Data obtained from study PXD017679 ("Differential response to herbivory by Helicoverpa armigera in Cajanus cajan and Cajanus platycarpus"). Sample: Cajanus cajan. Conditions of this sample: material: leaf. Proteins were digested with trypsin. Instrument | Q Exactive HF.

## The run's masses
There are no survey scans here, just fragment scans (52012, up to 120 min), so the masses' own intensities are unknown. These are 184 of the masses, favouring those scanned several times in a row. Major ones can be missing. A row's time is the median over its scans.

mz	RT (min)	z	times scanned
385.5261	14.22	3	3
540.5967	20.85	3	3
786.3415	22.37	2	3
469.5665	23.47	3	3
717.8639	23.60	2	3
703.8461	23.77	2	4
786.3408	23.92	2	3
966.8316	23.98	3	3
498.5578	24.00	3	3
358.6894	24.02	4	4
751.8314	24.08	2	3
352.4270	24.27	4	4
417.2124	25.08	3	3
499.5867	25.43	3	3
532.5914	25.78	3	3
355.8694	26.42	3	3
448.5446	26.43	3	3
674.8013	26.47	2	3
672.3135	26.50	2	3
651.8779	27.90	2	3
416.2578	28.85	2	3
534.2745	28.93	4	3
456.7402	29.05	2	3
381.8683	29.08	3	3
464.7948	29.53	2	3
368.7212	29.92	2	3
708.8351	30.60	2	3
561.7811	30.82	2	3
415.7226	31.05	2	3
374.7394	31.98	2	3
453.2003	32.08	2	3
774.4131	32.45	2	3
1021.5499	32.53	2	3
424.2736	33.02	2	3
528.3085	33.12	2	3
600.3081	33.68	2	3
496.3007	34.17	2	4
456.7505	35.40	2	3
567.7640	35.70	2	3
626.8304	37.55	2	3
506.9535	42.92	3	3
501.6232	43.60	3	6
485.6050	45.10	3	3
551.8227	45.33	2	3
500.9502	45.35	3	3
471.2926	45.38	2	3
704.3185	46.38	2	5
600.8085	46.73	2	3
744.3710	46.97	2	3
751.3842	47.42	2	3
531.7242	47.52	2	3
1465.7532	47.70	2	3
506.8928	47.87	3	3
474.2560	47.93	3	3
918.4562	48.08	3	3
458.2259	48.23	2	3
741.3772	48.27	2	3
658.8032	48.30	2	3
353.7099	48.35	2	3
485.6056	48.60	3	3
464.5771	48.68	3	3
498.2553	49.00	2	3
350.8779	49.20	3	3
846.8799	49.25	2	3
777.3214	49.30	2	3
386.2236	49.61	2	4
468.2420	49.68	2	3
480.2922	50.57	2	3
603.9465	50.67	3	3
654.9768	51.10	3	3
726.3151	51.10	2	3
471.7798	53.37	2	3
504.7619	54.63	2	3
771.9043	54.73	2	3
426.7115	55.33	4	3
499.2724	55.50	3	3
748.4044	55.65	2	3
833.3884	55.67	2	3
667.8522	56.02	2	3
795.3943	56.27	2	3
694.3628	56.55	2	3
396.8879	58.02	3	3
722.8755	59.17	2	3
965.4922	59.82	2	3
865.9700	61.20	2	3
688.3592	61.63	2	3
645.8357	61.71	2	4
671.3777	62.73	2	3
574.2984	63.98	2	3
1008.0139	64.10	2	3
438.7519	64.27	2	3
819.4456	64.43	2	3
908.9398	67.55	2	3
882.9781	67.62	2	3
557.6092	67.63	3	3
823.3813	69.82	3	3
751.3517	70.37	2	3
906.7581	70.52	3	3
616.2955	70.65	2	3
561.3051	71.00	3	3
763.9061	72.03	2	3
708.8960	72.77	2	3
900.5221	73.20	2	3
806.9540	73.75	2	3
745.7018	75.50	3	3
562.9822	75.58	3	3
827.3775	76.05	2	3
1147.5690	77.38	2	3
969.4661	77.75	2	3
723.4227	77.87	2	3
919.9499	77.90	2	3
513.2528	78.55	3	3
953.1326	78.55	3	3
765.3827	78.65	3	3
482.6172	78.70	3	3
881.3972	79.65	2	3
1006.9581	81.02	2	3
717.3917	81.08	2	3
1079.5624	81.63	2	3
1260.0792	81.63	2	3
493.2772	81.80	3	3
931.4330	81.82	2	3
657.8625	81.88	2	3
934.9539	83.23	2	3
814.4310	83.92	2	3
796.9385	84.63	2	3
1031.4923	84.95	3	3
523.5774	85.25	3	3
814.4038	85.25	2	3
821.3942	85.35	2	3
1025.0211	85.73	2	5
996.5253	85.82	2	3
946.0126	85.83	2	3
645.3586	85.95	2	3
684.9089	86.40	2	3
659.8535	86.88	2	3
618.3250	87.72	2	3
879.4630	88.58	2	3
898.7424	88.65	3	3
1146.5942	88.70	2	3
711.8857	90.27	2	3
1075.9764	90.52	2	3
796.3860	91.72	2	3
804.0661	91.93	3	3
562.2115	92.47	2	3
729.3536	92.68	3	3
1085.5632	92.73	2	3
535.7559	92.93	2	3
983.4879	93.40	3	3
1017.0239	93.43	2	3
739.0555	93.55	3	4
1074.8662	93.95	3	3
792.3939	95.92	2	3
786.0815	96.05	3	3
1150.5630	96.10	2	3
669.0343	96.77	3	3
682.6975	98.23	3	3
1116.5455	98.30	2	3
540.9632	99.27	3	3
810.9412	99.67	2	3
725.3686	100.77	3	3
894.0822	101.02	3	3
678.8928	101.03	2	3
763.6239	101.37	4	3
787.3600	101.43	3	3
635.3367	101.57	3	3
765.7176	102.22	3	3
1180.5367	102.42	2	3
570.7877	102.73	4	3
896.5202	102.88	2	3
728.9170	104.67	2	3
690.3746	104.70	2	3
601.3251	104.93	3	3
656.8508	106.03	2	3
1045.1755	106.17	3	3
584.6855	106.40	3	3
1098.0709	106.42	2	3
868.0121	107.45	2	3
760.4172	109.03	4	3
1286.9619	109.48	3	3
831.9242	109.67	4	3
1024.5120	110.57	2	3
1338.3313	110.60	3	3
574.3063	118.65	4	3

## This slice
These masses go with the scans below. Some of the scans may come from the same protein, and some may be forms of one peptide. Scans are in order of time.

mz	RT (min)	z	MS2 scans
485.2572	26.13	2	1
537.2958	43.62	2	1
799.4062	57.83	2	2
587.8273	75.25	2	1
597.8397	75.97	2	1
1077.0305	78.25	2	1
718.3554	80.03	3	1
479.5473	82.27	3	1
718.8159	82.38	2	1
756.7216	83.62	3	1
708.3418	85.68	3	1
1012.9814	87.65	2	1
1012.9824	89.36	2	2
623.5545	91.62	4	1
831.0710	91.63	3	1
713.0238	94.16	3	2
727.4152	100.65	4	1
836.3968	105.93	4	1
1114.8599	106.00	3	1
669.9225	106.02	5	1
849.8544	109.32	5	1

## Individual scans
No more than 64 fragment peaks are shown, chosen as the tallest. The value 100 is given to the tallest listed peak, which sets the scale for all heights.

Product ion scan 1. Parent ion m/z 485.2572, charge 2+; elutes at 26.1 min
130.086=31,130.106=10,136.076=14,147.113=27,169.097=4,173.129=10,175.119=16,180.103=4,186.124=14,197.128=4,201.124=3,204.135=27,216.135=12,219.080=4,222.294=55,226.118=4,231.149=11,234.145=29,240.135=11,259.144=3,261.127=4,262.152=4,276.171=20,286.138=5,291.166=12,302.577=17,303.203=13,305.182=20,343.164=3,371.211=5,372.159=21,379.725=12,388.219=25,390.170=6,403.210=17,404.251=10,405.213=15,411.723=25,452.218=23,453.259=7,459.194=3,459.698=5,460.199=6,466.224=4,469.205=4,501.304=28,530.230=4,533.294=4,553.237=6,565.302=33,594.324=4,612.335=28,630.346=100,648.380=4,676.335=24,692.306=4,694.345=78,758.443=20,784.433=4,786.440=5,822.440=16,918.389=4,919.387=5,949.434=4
Possible identities:
* FKELM[Oxidation]ASK (confident)
From: aminocyclopropanecarboxylate oxidase (KK1_005770, A0A151U1I2)
Interpreted peaks:
147.113 y1
234.145 y2
305.182 y3
452.218 y4
565.302 y5
694.345 y6
822.440 y7
411.723 y7 2+
276.171 b2
405.213 b3
130.086 y1-NH3
216.135 y2-H2O
388.219 y4-CH4SO
501.304 y5-CH4SO
630.346 y6-CH4SO
676.335 y6-H2O
758.443 y7-CH4SO
379.725 y7-CH4SO 2+
403.210 y7-NH3 2+
259.144 b2-NH3
453.259 parent-CH4SO 2+
372.159 ELM[Oxidation]-H2O internal
390.170 ELM[Oxidation] internal

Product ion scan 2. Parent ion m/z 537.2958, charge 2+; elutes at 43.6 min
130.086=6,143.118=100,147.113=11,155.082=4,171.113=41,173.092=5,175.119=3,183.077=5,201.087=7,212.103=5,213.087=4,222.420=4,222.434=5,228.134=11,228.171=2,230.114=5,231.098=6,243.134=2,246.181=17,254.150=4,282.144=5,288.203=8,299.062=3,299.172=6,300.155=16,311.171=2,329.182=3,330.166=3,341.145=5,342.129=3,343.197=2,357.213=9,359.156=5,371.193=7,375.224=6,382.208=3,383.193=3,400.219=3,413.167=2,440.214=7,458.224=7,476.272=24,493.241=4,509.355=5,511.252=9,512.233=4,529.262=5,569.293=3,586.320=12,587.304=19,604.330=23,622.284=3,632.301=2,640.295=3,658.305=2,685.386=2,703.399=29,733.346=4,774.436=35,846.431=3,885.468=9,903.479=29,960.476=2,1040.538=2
Possible identities:
* GLEAVQTEVK (confident)
From: aminocyclopropanecarboxylate oxidase (KK1_005770, A0A151U1I2)
Interpreted peaks:
147.113 y1
246.181 y2
375.224 y3
476.272 y4
604.330 y5
703.399 y6
774.436 y7
903.479 y8
171.113 b2
300.155 b3
371.193 b4
130.086 y1-NH3
228.171 y2-H2O
357.213 y3-H2O
586.320 y5-H2O
587.304 y5-NH3
685.386 y6-H2O
343.197 y6-H2O 2+
885.468 y8-H2O
282.144 b3-H2O
143.118 a2
173.092 EA-CO internal
183.077 EA-H2O internal
201.087 EA internal
212.103 QT-H2O internal
213.087 TE-H2O internal
228.134 VQ internal
230.114 QT internal
231.098 TE internal
243.134 LE internal
299.172 AVQ internal
311.171 VQT-H2O internal
329.182 VQT internal
330.166 TEV internal
341.145 QTE-H2O internal
359.156 QTE internal
400.219 AVQT internal
458.224 VQTE internal

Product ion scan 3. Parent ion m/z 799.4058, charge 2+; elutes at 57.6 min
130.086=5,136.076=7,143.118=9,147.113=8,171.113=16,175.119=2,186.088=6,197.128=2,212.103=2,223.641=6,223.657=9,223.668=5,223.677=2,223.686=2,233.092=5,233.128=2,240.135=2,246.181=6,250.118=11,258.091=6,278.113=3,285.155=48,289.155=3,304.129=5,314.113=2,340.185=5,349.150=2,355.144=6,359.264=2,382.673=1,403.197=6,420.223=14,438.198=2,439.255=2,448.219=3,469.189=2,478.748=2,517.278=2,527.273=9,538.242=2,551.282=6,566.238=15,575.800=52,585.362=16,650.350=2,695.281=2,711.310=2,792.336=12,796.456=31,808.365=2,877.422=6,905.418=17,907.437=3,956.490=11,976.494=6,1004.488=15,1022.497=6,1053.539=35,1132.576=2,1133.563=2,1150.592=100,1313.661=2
Possible identities:
* VANYPPC[Carbamidomethyl]PNPELVK (confident)
From: aminocyclopropanecarboxylate oxidase (KK1_005770, A0A151U1I2)
Interpreted peaks:
147.113 y1
246.181 y2
359.264 y3
585.362 y5
796.456 y7
956.490 y8
478.748 y8 2+
1053.539 y9
527.273 y9 2+
1150.592 y10
575.800 y10 2+
1313.661 y11
171.113 b2
285.155 b3
448.219 b4
130.086 y1-NH3
1132.576 y10-H2O
1133.563 y10-NH3
143.118 a2
420.223 a4
186.088 AN internal
212.103 PN internal
250.118 NY-CO internal
258.091 PC[Carbamidomethyl] internal
278.113 NY internal
340.185 PEL internal
349.150 ANY internal
355.144 PPC[Carbamidomethyl] internal
438.198 PNPE internal
439.255 PELV internal
469.189 PC[Carbamidomethyl]PN internal
551.282 PNPEL internal
566.238 PPC[Carbamidomethyl]PN internal
650.350 PNPELV internal
695.281 PC[Carbamidomethyl]PNPE internal
136.076 Imm-Y

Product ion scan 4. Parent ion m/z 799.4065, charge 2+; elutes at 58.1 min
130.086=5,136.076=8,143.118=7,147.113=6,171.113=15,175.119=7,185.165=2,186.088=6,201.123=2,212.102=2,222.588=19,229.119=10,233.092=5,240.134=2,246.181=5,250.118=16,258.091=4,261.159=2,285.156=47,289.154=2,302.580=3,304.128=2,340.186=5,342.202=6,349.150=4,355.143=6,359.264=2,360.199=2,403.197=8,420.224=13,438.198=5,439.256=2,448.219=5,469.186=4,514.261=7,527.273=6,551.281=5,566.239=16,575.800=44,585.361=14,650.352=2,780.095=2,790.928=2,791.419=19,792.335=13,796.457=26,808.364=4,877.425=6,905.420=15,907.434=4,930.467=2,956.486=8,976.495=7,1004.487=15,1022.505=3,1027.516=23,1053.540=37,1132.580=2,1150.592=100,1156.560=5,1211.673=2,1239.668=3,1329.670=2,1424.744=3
Same precursor as scan 3. Recurring here: that scan's y3, y5, y7, y8, y9, y9 2+, y10 and y10 2+.
Possible identities:
* VANYPPC[Carbamidomethyl]PNPELVK (confident)
From: aminocyclopropanecarboxylate oxidase (KK1_005770, A0A151U1I2)
Interpreted peaks:
147.113 y1
246.181 y2
359.264 y3
585.361 y5
796.457 y7
956.486 y8
1053.540 y9
527.273 y9 2+
1150.592 y10
575.800 y10 2+
171.113 b2
285.156 b3
448.219 b4
130.086 y1-NH3
1132.580 y10-H2O
143.118 a2
420.224 a4
186.088 AN internal
212.102 PN internal
258.091 PC[Carbamidomethyl] internal
340.186 PEL internal
342.202 ELV internal
349.150 ANY internal
355.143 PPC[Carbamidomethyl] internal
438.198 PNPE internal
439.256 PELV internal
469.186 PC[Carbamidomethyl]PN internal
551.281 PNPEL internal
566.239 PPC[Carbamidomethyl]PN internal
650.352 PNPELV internal
136.076 Imm-Y

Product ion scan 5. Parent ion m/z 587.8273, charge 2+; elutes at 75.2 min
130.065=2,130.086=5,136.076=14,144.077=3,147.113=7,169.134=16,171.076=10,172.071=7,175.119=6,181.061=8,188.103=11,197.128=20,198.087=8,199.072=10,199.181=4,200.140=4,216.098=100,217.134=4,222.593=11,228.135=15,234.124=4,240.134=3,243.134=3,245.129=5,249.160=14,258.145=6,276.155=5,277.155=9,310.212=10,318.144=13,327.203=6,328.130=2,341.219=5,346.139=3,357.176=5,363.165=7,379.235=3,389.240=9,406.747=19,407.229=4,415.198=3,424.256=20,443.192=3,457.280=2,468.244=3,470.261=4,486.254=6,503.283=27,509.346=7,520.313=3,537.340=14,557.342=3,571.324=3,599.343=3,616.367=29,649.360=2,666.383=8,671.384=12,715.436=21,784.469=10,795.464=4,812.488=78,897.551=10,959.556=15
Possible identities:
* TNFPVINLEK (confident)
From: aminocyclopropanecarboxylate oxidase (KK1_005770, A0A151U1I2)
Interpreted peaks:
147.113 y1
276.155 y2
389.240 y3
503.283 y4
616.367 y5
715.436 y6
812.488 y7
406.747 y7 2+
959.556 y8
216.098 b2
363.165 b3
130.086 y1-NH3
258.145 y2-H2O
486.254 y4-NH3
599.343 y5-NH3
795.464 y7-NH3
198.087 b2-H2O
199.072 b2-NH3
346.139 b3-NH3
443.192 b4-NH3
188.103 a2
169.134 PV-CO internal
197.128 PV internal
200.140 IN-CO internal
217.134 FP-CO internal
228.135 IN internal
243.134 LE internal
245.129 FP internal
310.212 PVI internal
327.203 VIN internal
341.219 INL internal
357.176 NLE internal
424.256 PVIN internal
457.280 FPVI internal
470.261 INLE internal
537.340 PVINL internal
666.383 PVINLE internal

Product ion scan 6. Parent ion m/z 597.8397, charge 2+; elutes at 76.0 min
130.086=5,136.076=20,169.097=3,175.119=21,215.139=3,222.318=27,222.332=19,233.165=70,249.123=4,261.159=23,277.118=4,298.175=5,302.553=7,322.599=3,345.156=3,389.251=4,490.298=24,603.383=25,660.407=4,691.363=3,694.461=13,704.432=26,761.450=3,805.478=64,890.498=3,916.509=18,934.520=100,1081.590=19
Possible identities:
* LFETTLTTLR (confident)
From: SH3KBP1-binding protein 1 (KK1_041592, A0A151R3U2)
Interpreted peaks:
175.119 y1
389.251 y3
490.298 y4
603.383 y5
704.432 y6
805.478 y7
934.520 y8
1081.590 y9
261.159 b2
916.509 y8-H2O
233.165 a2
215.139 TL internal
249.123 FE-CO internal
277.118 FE internal

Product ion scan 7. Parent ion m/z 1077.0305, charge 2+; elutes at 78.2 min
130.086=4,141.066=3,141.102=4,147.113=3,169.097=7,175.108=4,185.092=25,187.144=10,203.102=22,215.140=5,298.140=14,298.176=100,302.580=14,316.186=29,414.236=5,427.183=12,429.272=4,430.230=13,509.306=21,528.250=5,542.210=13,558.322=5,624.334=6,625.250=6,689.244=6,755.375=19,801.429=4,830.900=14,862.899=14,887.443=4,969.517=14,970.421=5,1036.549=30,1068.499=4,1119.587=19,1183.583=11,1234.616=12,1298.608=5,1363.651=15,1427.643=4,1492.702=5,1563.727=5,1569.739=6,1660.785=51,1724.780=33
Possible identities:
* TTILPAEEDM[Oxidation]PAIMDSFKK (confident)
From: Alanine aminotransferase 2 (KK1_012566, A0A151TGW4)
Interpreted peaks:
147.113 y1
509.306 y4
624.334 y5
755.375 y6
1036.549 y9
1183.583 y10
1298.608 y11
1427.643 y12
1724.780 y15
862.899 y15 2+
203.102 b2
316.186 b3
429.272 b4
130.086 y1-NH3
1119.587 y10-CH4SO
1234.616 y11-CH4SO
1363.651 y12-CH4SO
1492.702 y13-CH4SO
1563.727 y14-CH4SO
1660.785 y15-CH4SO
830.900 y15-CH4SO 2+
185.092 b2-H2O
298.176 b3-H2O
175.108 a2
141.102 PA-CO internal
169.097 PA internal
187.144 TI-CO internal
215.140 TI internal
298.140 PAE internal
427.183 PAEE internal
528.250 PAIMD internal
542.210 PAEED internal
689.244 PAEEDM[Oxidation] internal

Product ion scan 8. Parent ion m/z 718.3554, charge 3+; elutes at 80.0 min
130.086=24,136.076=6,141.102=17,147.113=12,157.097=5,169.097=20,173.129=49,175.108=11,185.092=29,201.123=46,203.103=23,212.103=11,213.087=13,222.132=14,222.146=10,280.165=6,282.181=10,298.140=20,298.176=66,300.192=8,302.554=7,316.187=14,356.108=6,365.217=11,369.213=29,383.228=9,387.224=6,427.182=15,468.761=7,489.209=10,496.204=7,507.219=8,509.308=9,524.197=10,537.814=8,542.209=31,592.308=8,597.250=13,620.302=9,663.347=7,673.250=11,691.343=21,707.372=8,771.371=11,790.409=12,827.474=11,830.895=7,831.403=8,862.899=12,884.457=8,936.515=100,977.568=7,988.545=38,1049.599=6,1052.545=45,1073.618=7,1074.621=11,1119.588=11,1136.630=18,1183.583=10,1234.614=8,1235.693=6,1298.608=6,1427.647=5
Same neutral mass as scan 7, at another charge, but 2 min later. A modification may sit on another residue here, which would move the fragments between the two sites. Shared peaks include scan 7's b2, b3, y1, y4, y10, y11, y12 and y15 2+.
Possible identities:
* TTILPAEEDMPAIM[Oxidation]DSFKK (confident)
From: Alanine aminotransferase 2 (KK1_012566, A0A151TGW4)
Interpreted peaks:
147.113 y1
509.308 y4
771.371 y6
884.457 y7
1052.545 y9
1183.583 y10
1298.608 y11
1427.647 y12
862.899 y15 2+
203.103 b2
316.187 b3
130.086 y1-NH3
707.372 y6-CH4SO
988.545 y9-CH4SO
1119.588 y10-CH4SO
1234.614 y11-CH4SO
830.895 y15-CH4SO 2+
185.092 b2-H2O
298.176 b3-H2O
175.108 a2
282.181 LPA internal
298.140 PAE internal
427.182 PAEE internal
542.209 PAEED internal
673.250 PAEEDM internal
831.403 y15-CH4SO 2+ isotope

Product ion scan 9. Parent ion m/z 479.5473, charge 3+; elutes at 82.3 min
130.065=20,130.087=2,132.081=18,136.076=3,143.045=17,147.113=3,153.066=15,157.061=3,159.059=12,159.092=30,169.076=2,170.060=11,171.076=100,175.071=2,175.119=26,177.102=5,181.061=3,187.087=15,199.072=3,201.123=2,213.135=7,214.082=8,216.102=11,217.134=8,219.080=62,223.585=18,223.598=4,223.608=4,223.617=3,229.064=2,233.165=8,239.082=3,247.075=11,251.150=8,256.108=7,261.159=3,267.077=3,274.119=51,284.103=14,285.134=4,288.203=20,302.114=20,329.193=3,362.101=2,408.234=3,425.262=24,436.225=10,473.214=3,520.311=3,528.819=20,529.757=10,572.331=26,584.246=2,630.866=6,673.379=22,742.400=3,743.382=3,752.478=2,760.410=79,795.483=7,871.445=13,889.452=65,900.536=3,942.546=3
Possible identities:
* DMDWESTFHLR (confident)
From: aminocyclopropanecarboxylate oxidase (KK1_005770, A0A151U1I2)
Interpreted peaks:
175.119 y1
288.203 y2
425.262 y3
213.135 y3 2+
572.331 y4
673.379 y5
760.410 y6
889.452 y7
247.075 b2
362.101 b3
408.234 y3-NH3
742.400 y6-H2O
743.382 y6-NH3
871.445 y7-H2O
436.225 y7-H2O 2+
529.757 y8-NH3 2+
229.064 b2-H2O
219.080 a2
251.150 HL internal
274.119 DW-CO internal
285.134 FH internal
302.114 DW internal
473.214 STFH internal
159.092 Imm-W

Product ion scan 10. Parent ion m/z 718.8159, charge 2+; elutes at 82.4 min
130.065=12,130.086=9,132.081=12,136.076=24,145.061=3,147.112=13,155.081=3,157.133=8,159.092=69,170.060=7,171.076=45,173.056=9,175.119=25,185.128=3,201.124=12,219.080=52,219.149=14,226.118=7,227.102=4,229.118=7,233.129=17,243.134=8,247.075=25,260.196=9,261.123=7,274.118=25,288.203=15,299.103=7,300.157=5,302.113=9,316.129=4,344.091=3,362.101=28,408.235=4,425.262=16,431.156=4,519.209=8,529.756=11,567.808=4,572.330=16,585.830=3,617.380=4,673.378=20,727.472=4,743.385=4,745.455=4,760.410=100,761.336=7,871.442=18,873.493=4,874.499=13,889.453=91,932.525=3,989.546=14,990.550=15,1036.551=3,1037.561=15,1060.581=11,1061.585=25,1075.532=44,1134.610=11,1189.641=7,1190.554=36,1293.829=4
Same neutral mass as scan 9, at another charge and at about the same time. Shared peaks include that scan's b3, y1, y2, y3, y4, y5, y6 and y7.
Possible identities:
* DMDWESTFHLR (confident)
From: aminocyclopropanecarboxylate oxidase (KK1_005770, A0A151U1I2)
Interpreted peaks:
175.119 y1
288.203 y2
425.262 y3
572.330 y4
673.378 y5
760.410 y6
889.453 y7
1075.532 y8
1190.554 y9
247.075 b2
362.101 b3
408.235 y3-NH3
743.385 y6-NH3
871.442 y7-H2O
529.756 y8-NH3 2+
344.091 b3-H2O
219.080 a2
274.118 DW-CO internal
302.113 DW internal
316.129 WE internal
431.156 DWE internal
159.092 Imm-W

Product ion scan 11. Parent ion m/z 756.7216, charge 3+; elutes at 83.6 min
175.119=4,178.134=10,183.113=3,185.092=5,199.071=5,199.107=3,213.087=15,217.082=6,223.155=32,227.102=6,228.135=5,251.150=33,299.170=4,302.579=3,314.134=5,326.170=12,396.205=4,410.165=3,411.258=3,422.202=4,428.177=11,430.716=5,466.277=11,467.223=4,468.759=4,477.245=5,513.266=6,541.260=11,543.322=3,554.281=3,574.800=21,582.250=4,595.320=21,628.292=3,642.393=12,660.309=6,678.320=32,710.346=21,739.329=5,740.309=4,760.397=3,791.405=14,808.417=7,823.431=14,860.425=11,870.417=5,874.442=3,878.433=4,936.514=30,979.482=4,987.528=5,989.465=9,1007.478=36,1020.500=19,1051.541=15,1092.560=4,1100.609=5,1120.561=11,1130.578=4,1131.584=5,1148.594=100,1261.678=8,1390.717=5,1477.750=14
Possible identities:
* HLPESNISEIPDLIDEYRK (confident)
From: aminocyclopropanecarboxylate oxidase (KK1_005770, A0A151U1I2)
Interpreted peaks:
466.277 y3
595.320 y4
710.346 y5
823.431 y6
936.514 y7
468.759 y7 2+
1051.541 y8
1148.594 y9
574.800 y9 2+
1261.678 y10
1390.717 y11
1477.750 y12
251.150 b2
477.245 b4
678.320 b6
791.405 b7
396.205 b7 2+
878.433 b8
1007.478 b9
1120.561 b10
1130.578 y9-H2O
660.309 b6-H2O
860.425 b8-H2O
430.716 b8-H2O 2+
989.465 b9-H2O
223.155 a2
979.482 a9
1092.560 a10
185.092 PD-CO internal
199.071 ES-H2O internal
199.107 PE-CO internal
213.087 PD internal
217.082 ES internal
227.102 PE internal
228.135 NI internal
314.134 PES internal
326.170 IPD internal
428.177 PESN internal
541.260 PESNI internal
554.281 PDLID internal
628.292 PESNIS internal
1131.584 y9-H2O isotope

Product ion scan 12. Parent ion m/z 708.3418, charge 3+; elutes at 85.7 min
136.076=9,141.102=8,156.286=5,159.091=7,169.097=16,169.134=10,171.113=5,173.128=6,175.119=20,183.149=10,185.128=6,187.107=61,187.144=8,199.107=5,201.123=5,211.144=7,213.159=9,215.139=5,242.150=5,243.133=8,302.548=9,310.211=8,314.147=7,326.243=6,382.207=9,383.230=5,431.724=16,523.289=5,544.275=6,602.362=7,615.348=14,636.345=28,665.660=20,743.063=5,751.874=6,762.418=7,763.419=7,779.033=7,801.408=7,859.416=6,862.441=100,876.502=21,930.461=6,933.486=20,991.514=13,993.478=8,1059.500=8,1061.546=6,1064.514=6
Possible identities:
* APIGFESVEEAMPEGFKER (fairly confident)
From: Anthocyanidin 3-O-glucosyltransferase (KK1_045816, A0A151QSX4)
Interpreted peaks:
175.119 y1
636.345 y5
862.441 y7
431.724 y7 2+
993.478 y8
1064.514 y9
169.097 b2
801.408 b8
930.461 b9
1059.500 b10
141.102 a2
544.275 PIGFE internal

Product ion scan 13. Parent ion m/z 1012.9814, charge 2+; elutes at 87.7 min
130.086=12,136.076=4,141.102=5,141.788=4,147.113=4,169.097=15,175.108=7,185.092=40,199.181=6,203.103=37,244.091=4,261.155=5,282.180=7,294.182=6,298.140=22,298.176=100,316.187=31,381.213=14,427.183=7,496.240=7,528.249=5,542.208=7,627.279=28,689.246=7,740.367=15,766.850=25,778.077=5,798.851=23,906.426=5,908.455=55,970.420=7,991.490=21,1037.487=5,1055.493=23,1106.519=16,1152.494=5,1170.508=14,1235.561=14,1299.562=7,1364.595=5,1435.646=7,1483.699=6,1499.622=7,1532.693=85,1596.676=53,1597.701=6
Compared with scan 8, this peptide measures about 128.10 Da lighter. The peaks in common include that scan's b2, b3 and y1. Shifted by that mass, divided by the ion's charge: scan 8's y4 to 381.213 (y3 here), y10 to 1055.493 (y9 here), y11 to 1170.508 (y10 here), y12 to 1299.562 (y11 here), y15 2+ to 798.851 (y14 2+ here).
Possible identities:
* TTILPAEEDM[Oxidation]PAIMDSFK (confident)
From: Alanine aminotransferase 2 (KK1_012566, A0A151TGW4)
Interpreted peaks:
147.113 y1
294.182 y2
381.213 y3
496.240 y4
627.279 y5
740.367 y6
908.455 y8
1055.493 y9
528.249 y9 2+
1170.508 y10
1299.562 y11
798.851 y14 2+
203.103 b2
316.187 b3
130.086 y1-NH3
991.490 y9-CH4SO
1037.487 y9-H2O
1106.519 y10-CH4SO
1235.561 y11-CH4SO
1435.646 y13-CH4SO
1532.693 y14-CH4SO
766.850 y14-CH4SO 2+
185.092 b2-H2O
298.176 b3-H2O
175.108 a2
141.102 PA-CO internal
169.097 PA internal
282.180 LPA internal
298.140 PAE internal
427.183 PAEE internal
542.208 PAEED internal
689.246 PAEEDM[Oxidation] internal

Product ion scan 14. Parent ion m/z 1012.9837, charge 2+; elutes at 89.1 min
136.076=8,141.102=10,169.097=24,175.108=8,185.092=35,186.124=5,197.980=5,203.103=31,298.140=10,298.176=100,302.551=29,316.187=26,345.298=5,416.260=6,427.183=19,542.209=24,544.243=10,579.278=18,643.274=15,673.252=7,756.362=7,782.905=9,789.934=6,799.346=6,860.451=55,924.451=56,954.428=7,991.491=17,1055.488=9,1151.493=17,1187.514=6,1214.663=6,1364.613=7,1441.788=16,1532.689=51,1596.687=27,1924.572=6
The same precursor as scan 13. A modification may sit on another residue here, which would move the fragments between the two sites. Recurring here: that scan's b2, b3 and y9.
Possible identities:
* TTILPAEEDMPAIM[Oxidation]DSFK (fairly confident)
From: Alanine aminotransferase 2 (KK1_012566, A0A151TGW4)
Interpreted peaks:
643.274 y5
756.362 y6
924.451 y8
1055.488 y9
1596.687 y14
203.103 b2
316.187 b3
579.278 y5-CH4SO
860.451 y8-CH4SO
991.491 y9-CH4SO
1364.613 y12-CH4SO
1532.689 y14-CH4SO
185.092 b2-H2O
298.176 b3-H2O
175.108 a2
141.102 PA-CO internal
169.097 PA internal
298.140 PAE internal
427.183 PAEE internal
542.209 PAEED internal
544.243 PAIM[Oxidation]D internal
673.252 PAEEDM internal

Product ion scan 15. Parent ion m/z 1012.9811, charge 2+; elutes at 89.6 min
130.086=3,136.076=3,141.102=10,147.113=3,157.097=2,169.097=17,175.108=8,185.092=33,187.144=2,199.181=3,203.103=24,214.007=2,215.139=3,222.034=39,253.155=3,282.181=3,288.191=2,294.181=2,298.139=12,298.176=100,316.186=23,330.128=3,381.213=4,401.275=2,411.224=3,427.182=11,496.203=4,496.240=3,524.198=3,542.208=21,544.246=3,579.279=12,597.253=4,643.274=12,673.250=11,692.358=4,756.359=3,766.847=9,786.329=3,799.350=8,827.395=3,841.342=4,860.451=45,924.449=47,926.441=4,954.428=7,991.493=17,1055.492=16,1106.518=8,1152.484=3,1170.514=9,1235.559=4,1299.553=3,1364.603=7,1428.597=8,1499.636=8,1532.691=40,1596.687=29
The same precursor as scan 13, but 2 min later. A modification may sit on another residue here, which would move the fragments between the two sites. The peaks in common include scan 13's b3, y1, y2, y3, y4, y9, y10 and y11.
Possible identities:
* TTILPAEEDMPAIM[Oxidation]DSFK (confident)
From: Alanine aminotransferase 2 (KK1_012566, A0A151TGW4)
Interpreted peaks:
147.113 y1
294.181 y2
381.213 y3
496.240 y4
643.274 y5
756.359 y6
827.395 y7
924.449 y8
1055.492 y9
1170.514 y10
1299.553 y11
1428.597 y12
1499.636 y13
1596.687 y14
203.103 b2
316.186 b3
130.086 y1-NH3
579.279 y5-CH4SO
692.358 y6-CH4SO
860.451 y8-CH4SO
991.493 y9-CH4SO
1106.518 y10-CH4SO
1235.559 y11-CH4SO
1364.603 y12-CH4SO
1532.691 y14-CH4SO
185.092 b2-H2O
298.176 b3-H2O
175.108 a2
288.191 a3
141.102 PA-CO internal
169.097 PA internal
187.144 TI-CO internal
215.139 TI internal
282.181 LPA internal
298.139 PAE internal
330.128 AEE internal
411.224 LPAE internal
427.182 PAEE internal
542.208 PAEED internal
544.246 PAIM[Oxidation]D internal
673.250 PAEEDM internal

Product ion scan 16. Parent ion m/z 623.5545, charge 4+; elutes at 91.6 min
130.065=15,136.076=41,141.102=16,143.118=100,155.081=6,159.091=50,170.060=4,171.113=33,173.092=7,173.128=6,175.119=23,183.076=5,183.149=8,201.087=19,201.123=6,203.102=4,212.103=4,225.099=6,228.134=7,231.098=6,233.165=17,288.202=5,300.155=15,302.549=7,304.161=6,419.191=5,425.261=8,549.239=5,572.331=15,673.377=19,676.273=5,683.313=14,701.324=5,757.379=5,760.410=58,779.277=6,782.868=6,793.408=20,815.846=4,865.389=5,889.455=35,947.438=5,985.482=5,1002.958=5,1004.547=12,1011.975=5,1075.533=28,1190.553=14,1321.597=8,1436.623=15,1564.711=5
Relative to scan 9, the neutral mass is about 1054.57 Da heavier. Recurring here: that scan's y1, y2, y3, y4, y5, y6 and y7.
Possible identities:
* GLEAVQTEVKDMDWESTFHLR (confident)
From: aminocyclopropanecarboxylate oxidase (KK1_005770, A0A151U1I2)
Interpreted peaks:
175.119 y1
288.202 y2
425.261 y3
572.331 y4
673.377 y5
760.410 y6
889.455 y7
1075.533 y8
1190.553 y9
1321.597 y10
1436.623 y11
1564.711 y12
782.868 y12 2+
947.438 y15 2+
171.113 b2
300.155 b3
1002.958 y16-NH3 2+
143.118 a2
173.092 EA-CO internal
183.076 EA-H2O internal
201.087 EA internal
203.102 TE-CO internal
228.134 VQ internal
231.098 TE internal
159.091 Imm-W

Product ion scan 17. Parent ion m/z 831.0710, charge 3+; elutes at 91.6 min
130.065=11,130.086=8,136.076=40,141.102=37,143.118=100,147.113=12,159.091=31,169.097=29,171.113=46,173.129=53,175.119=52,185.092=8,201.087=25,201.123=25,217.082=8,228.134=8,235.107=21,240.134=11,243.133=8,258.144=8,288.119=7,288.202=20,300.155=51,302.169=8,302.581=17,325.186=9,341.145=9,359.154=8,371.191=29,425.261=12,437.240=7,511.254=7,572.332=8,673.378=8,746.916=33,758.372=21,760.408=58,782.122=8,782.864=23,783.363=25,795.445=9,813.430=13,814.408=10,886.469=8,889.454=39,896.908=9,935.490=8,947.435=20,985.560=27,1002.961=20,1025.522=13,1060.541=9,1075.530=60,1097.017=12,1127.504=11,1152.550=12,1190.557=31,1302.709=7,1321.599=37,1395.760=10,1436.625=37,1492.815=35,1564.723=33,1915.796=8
The same neutral mass as scan 16, at another charge and at about the same time. Shared peaks include that scan's y7, y8, y9, y10, y11, y12, y12 2+ and y15 2+.
Possible identities:
* GLEAVQTEVKDMDWESTFHLR (confident)
From: aminocyclopropanecarboxylate oxidase (KK1_005770, A0A151U1I2)
Interpreted peaks:
175.119 y1
288.202 y2
425.261 y3
572.332 y4
673.378 y5
760.408 y6
889.454 y7
1075.530 y8
1190.557 y9
1321.599 y10
1436.625 y11
1564.723 y12
782.864 y12 2+
947.435 y15 2+
171.113 b2
300.155 b3
371.191 b4
1002.961 y16-NH3 2+
143.118 a2
201.087 EA internal
217.082 ES internal
228.134 VQ internal
243.133 LE internal
341.145 QTE-H2O internal
359.154 QTE internal
159.091 Imm-W
783.363 y12 2+ isotope

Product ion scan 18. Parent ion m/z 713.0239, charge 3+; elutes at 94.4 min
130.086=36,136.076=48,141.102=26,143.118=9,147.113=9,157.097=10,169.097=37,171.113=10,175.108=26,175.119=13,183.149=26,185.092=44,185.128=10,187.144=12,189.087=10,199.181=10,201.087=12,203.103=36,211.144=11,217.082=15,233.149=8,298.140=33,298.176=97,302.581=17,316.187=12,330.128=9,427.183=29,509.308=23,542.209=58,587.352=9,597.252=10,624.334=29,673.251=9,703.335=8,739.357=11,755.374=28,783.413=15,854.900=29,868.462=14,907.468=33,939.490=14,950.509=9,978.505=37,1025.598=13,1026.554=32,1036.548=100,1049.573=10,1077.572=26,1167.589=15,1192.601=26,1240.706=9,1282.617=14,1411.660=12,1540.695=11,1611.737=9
Compared with scan 8, this peptide measures about 15.99 Da lighter. The peaks in common include that scan's b2, b3, y1 and y4. Shifted by that mass: that scan's y6 to 755.374, y7 to 868.462, y9 to 1036.548, y10 to 1167.589, y11 to 1282.617.
Possible identities:
* TTILPAEEDMPAIMDSFKK (confident)
From: Alanine aminotransferase 2 (KK1_012566, A0A151TGW4)
Interpreted peaks:
147.113 y1
509.308 y4
624.334 y5
755.374 y6
868.462 y7
939.490 y8
1036.548 y9
1167.589 y10
1282.617 y11
1411.660 y12
1540.695 y13
1611.737 y14
854.900 y15 2+
203.103 b2
316.187 b3
130.086 y1-NH3
185.092 b2-H2O
298.176 b3-H2O
175.108 a2
141.102 PA-CO internal
169.097 PA internal
183.149 LP-CO internal
185.128 AI internal
201.087 AE internal
211.144 LP internal
298.140 PAE internal
330.128 AEE internal
427.183 PAEE internal
542.209 PAEED internal
673.251 PAEEDM internal

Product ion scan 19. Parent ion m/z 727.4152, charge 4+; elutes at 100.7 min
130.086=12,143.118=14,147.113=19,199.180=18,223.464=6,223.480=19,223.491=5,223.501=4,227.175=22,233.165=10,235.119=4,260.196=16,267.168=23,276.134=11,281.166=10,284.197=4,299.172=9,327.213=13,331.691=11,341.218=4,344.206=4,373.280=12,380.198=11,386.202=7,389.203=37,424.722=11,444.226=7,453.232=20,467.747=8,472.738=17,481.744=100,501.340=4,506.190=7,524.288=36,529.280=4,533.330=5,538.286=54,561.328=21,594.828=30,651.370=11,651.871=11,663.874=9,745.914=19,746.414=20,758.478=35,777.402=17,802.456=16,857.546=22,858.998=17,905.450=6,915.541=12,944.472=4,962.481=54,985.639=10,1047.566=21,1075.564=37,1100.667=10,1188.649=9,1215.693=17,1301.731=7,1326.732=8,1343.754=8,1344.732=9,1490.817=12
Possible identities:
* GLRPHTDAGGIILLFQDDKVSGLQLLK at M+2 (confident)
From: aminocyclopropanecarboxylate oxidase (KK1_005770, A0A151U1I2)
Interpreted peaks:
147.113 y1
260.196 y2
373.280 y3
501.340 y4
758.478 y7
857.546 y8
985.639 y9
1100.667 y10
1215.693 y11
1343.754 y12
1490.817 y13
745.914 y13 2+
802.456 y14 2+
858.998 y15 2+
915.541 y16 2+
327.213 b3
561.328 b5
281.166 b5 2+
331.691 b6 2+
777.402 b7
389.203 b7 2+
424.722 b8 2+
905.450 b9
453.232 b9 2+
962.481 b10
481.744 b10 2+
1075.564 b11
538.286 b11 2+
1188.649 b12
594.828 b12 2+
1301.731 b13
651.370 b13 2+
130.086 y1-NH3
1326.732 y12-NH3
380.198 b7-H2O 2+
444.226 b9-H2O 2+
944.472 b10-H2O
472.738 b10-H2O 2+
529.280 b11-H2O 2+
143.118 a2
533.330 a5
1047.566 a11
199.180 II-CO internal
227.175 II internal
235.119 PH internal
276.134 FQ internal
284.197 GII internal
299.172 GLQ internal
341.218 GGII internal
386.202 SGLQ internal
506.190 FQDD internal
651.871 b13 2+ isotope
746.414 y13 2+ isotope

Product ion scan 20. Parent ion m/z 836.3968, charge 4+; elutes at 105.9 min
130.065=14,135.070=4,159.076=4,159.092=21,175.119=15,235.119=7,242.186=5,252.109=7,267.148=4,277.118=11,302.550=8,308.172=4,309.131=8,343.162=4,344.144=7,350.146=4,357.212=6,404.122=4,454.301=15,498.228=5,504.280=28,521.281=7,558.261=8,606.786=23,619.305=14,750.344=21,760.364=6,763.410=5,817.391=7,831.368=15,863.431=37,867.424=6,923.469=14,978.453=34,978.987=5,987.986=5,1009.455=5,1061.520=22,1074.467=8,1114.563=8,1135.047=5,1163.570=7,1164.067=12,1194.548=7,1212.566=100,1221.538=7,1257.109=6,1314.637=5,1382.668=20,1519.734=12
Possible identities:
* IKDAC[Carbamidomethyl]ENWGFFELVNHGIPHDLMDTVER (confident)
From: aminocyclopropanecarboxylate oxidase (KK1_005770, A0A151U1I2)
Interpreted peaks:
175.119 y1
504.280 y4
619.305 y5
750.344 y6
863.431 y7
978.453 y8
558.261 y9 2+
1212.566 y10
606.786 y10 2+
1382.668 y12
1519.734 y13
760.364 y13 2+
817.391 y14 2+
923.469 y16 2+
987.986 y17 2+
1061.520 y18 2+
1135.047 y19 2+
1163.570 y20 2+
242.186 b2
357.212 b3
831.368 b7
1074.467 b9
1221.538 b10
1009.455 b17 2+
1194.548 y10-H2O
978.987 y17-H2O 2+
235.119 PH internal
252.109 NH internal
277.118 FE internal
308.172 HGI internal
309.131 NHG internal
350.146 PHD internal
404.122 C[Carbamidomethyl]EN internal
159.092 Imm-W
1164.067 y20 2+ isotope

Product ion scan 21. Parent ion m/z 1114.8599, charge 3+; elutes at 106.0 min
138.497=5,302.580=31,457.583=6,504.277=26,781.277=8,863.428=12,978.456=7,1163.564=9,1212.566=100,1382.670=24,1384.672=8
The same neutral mass as scan 20, at another charge and at about the same time. Shared peaks include scan 20's y4, y7, y8, y10, y12 and y20 2+.
Possible identities:
* IKDAC[Carbamidomethyl]ENWGFFELVNHGIPHDLMDTVER (tentative)
From: aminocyclopropanecarboxylate oxidase (KK1_005770, A0A151U1I2), if the peptide is right
Interpreted peaks:
504.277 y4
863.428 y7
978.456 y8
1212.566 y10
1382.670 y12
1163.564 y20 2+

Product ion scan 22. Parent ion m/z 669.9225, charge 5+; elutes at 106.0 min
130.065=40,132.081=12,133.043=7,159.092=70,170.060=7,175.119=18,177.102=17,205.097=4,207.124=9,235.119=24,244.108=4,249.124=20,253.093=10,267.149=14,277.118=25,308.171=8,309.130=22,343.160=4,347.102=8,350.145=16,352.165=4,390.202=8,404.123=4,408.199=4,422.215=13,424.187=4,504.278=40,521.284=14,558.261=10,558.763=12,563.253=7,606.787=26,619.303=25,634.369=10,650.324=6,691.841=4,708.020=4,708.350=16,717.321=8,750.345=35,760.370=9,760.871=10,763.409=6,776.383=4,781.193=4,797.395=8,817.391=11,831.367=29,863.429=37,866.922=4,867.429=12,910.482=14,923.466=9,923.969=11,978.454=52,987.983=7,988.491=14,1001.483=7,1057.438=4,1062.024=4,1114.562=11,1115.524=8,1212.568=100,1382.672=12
Possible identities:
* IKDAC[Carbamidomethyl]ENWGFFELVNHGIPHDLMDTVER at M+3 (confident)
From: aminocyclopropanecarboxylate oxidase (KK1_005770, A0A151U1I2)
Interpreted peaks:
175.119 y1
504.278 y4
619.303 y5
750.345 y6
863.429 y7
978.454 y8
1115.524 y9
558.261 y9 2+
1212.568 y10
606.787 y10 2+
1382.672 y12
691.841 y12 2+
760.370 y13 2+
817.391 y14 2+
866.922 y15 2+
923.466 y16 2+
987.983 y17 2+
708.020 y18 3+
717.321 b6
831.367 b7
1057.438 b9-NH3
177.102 GF-CO internal
205.097 GF internal
207.124 PH-CO internal
235.119 PH internal
244.108 WG internal
249.124 FE-CO internal
253.093 HD internal
277.118 FE internal
308.171 HGI internal
309.130 NHG internal
347.102 DAC[Carbamidomethyl] internal
350.145 PHD internal
352.165 GFF internal
390.202 FEL internal
404.123 C[Carbamidomethyl]EN internal
408.199 VNHG internal
422.215 NHGI internal
424.187 FFE internal
133.043 Imm-C(cam)
159.092 Imm-W
558.763 y9 2+ isotope
708.350 y18 3+ isotope
760.871 y13 2+ isotope
867.429 y15 2+ isotope
923.969 y16 2+ isotope
988.491 y17 2+ isotope

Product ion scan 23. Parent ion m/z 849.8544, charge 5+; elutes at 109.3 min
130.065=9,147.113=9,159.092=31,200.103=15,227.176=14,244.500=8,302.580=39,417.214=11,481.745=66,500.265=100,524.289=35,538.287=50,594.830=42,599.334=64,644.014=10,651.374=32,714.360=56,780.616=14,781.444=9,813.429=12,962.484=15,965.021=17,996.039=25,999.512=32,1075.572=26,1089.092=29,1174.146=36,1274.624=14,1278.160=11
Possible identities:
* GLRPHTDAGGIILLFQDDKVSGLQLLKDDQWVDVPPMR at M+2 (fairly confident)
From: aminocyclopropanecarboxylate oxidase (KK1_005770, A0A151U1I2)
Interpreted peaks:
500.265 y4
599.334 y5
714.360 y6
813.429 y7
999.512 y8
962.484 b10
481.745 b10 2+
1075.572 b11
538.287 b11 2+
594.830 b12 2+
651.374 b13 2+
781.444 b15 2+
227.176 II internal
159.092 Imm-W

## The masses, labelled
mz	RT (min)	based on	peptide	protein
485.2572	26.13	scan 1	FKELM[Oxidation]ASK	aminocyclopropanecarboxylate oxidase (A0A151U1I2)
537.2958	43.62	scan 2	GLEAVQTEVK	aminocyclopropanecarboxylate oxidase (A0A151U1I2)
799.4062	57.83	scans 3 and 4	VANYPPC[Carbamidomethyl]PNPELVK	aminocyclopropanecarboxylate oxidase (A0A151U1I2)
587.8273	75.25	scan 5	TNFPVINLEK	aminocyclopropanecarboxylate oxidase (A0A151U1I2)
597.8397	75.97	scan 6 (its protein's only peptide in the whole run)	LFETTLTTLR	SH3KBP1-binding protein 1 (A0A151R3U2) (rests on one peptide)
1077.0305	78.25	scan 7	TTILPAEEDM[Oxidation]PAIMDSFKK	Alanine aminotransferase 2 (A0A151TGW4)
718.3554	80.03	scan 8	TTILPAEEDMPAIM[Oxidation]DSFKK	Alanine aminotransferase 2 (A0A151TGW4)
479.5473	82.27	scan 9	DMDWESTFHLR	aminocyclopropanecarboxylate oxidase (A0A151U1I2)
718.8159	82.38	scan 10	DMDWESTFHLR	aminocyclopropanecarboxylate oxidase (A0A151U1I2)
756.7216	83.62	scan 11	HLPESNISEIPDLIDEYRK	aminocyclopropanecarboxylate oxidase (A0A151U1I2)
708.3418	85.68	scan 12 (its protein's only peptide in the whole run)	APIGFESVEEAMPEGFKER	Anthocyanidin 3-O-glucosyltransferase (A0A151QSX4) (rests on one peptide)
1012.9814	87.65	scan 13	TTILPAEEDM[Oxidation]PAIMDSFK	Alanine aminotransferase 2 (A0A151TGW4)
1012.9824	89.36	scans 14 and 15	TTILPAEEDMPAIM[Oxidation]DSFK	Alanine aminotransferase 2 (A0A151TGW4)
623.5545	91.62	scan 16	GLEAVQTEVKDMDWESTFHLR	aminocyclopropanecarboxylate oxidase (A0A151U1I2)
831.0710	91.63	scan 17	GLEAVQTEVKDMDWESTFHLR	aminocyclopropanecarboxylate oxidase (A0A151U1I2)
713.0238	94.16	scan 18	TTILPAEEDMPAIMDSFKK	Alanine aminotransferase 2 (A0A151TGW4)
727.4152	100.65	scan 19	GLRPHTDAGGIILLFQDDKVSGLQLLK at M+2	aminocyclopropanecarboxylate oxidase (A0A151U1I2)
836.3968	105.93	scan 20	IKDAC[Carbamidomethyl]ENWGFFELVNHGIPHDLMDTVER	aminocyclopropanecarboxylate oxidase (A0A151U1I2)
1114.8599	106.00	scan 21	IKDAC[Carbamidomethyl]ENWGFFELVNHGIPHDLMDTVER (uncertain)	aminocyclopropanecarboxylate oxidase (A0A151U1I2), if the peptide is right
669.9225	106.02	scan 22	IKDAC[Carbamidomethyl]ENWGFFELVNHGIPHDLMDTVER at M+3	aminocyclopropanecarboxylate oxidase (A0A151U1I2)
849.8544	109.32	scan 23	GLRPHTDAGGIILLFQDDKVSGLQLLKDDQWVDVPPMR at M+2	aminocyclopropanecarboxylate oxidase (A0A151U1I2)

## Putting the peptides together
- Scans 1, 2, 3, 4, 5, 9, 10, 11, 16, 17, 19, 20, 22 and 23: 10 peptides of aminocyclopropanecarboxylate oxidase (KK1_005770, A0A151U1I2). These scans cover residues 2-11, 24-51, 65-112 and 159-210 of its 315 residues. Scan 21 may belong here too.
- Scans 7, 8, 13, 14, 15 and 18: 2 peptides of Alanine aminotransferase 2 (KK1_012566, A0A151TGW4). These scans cover residues 445-463 of its 481 residues.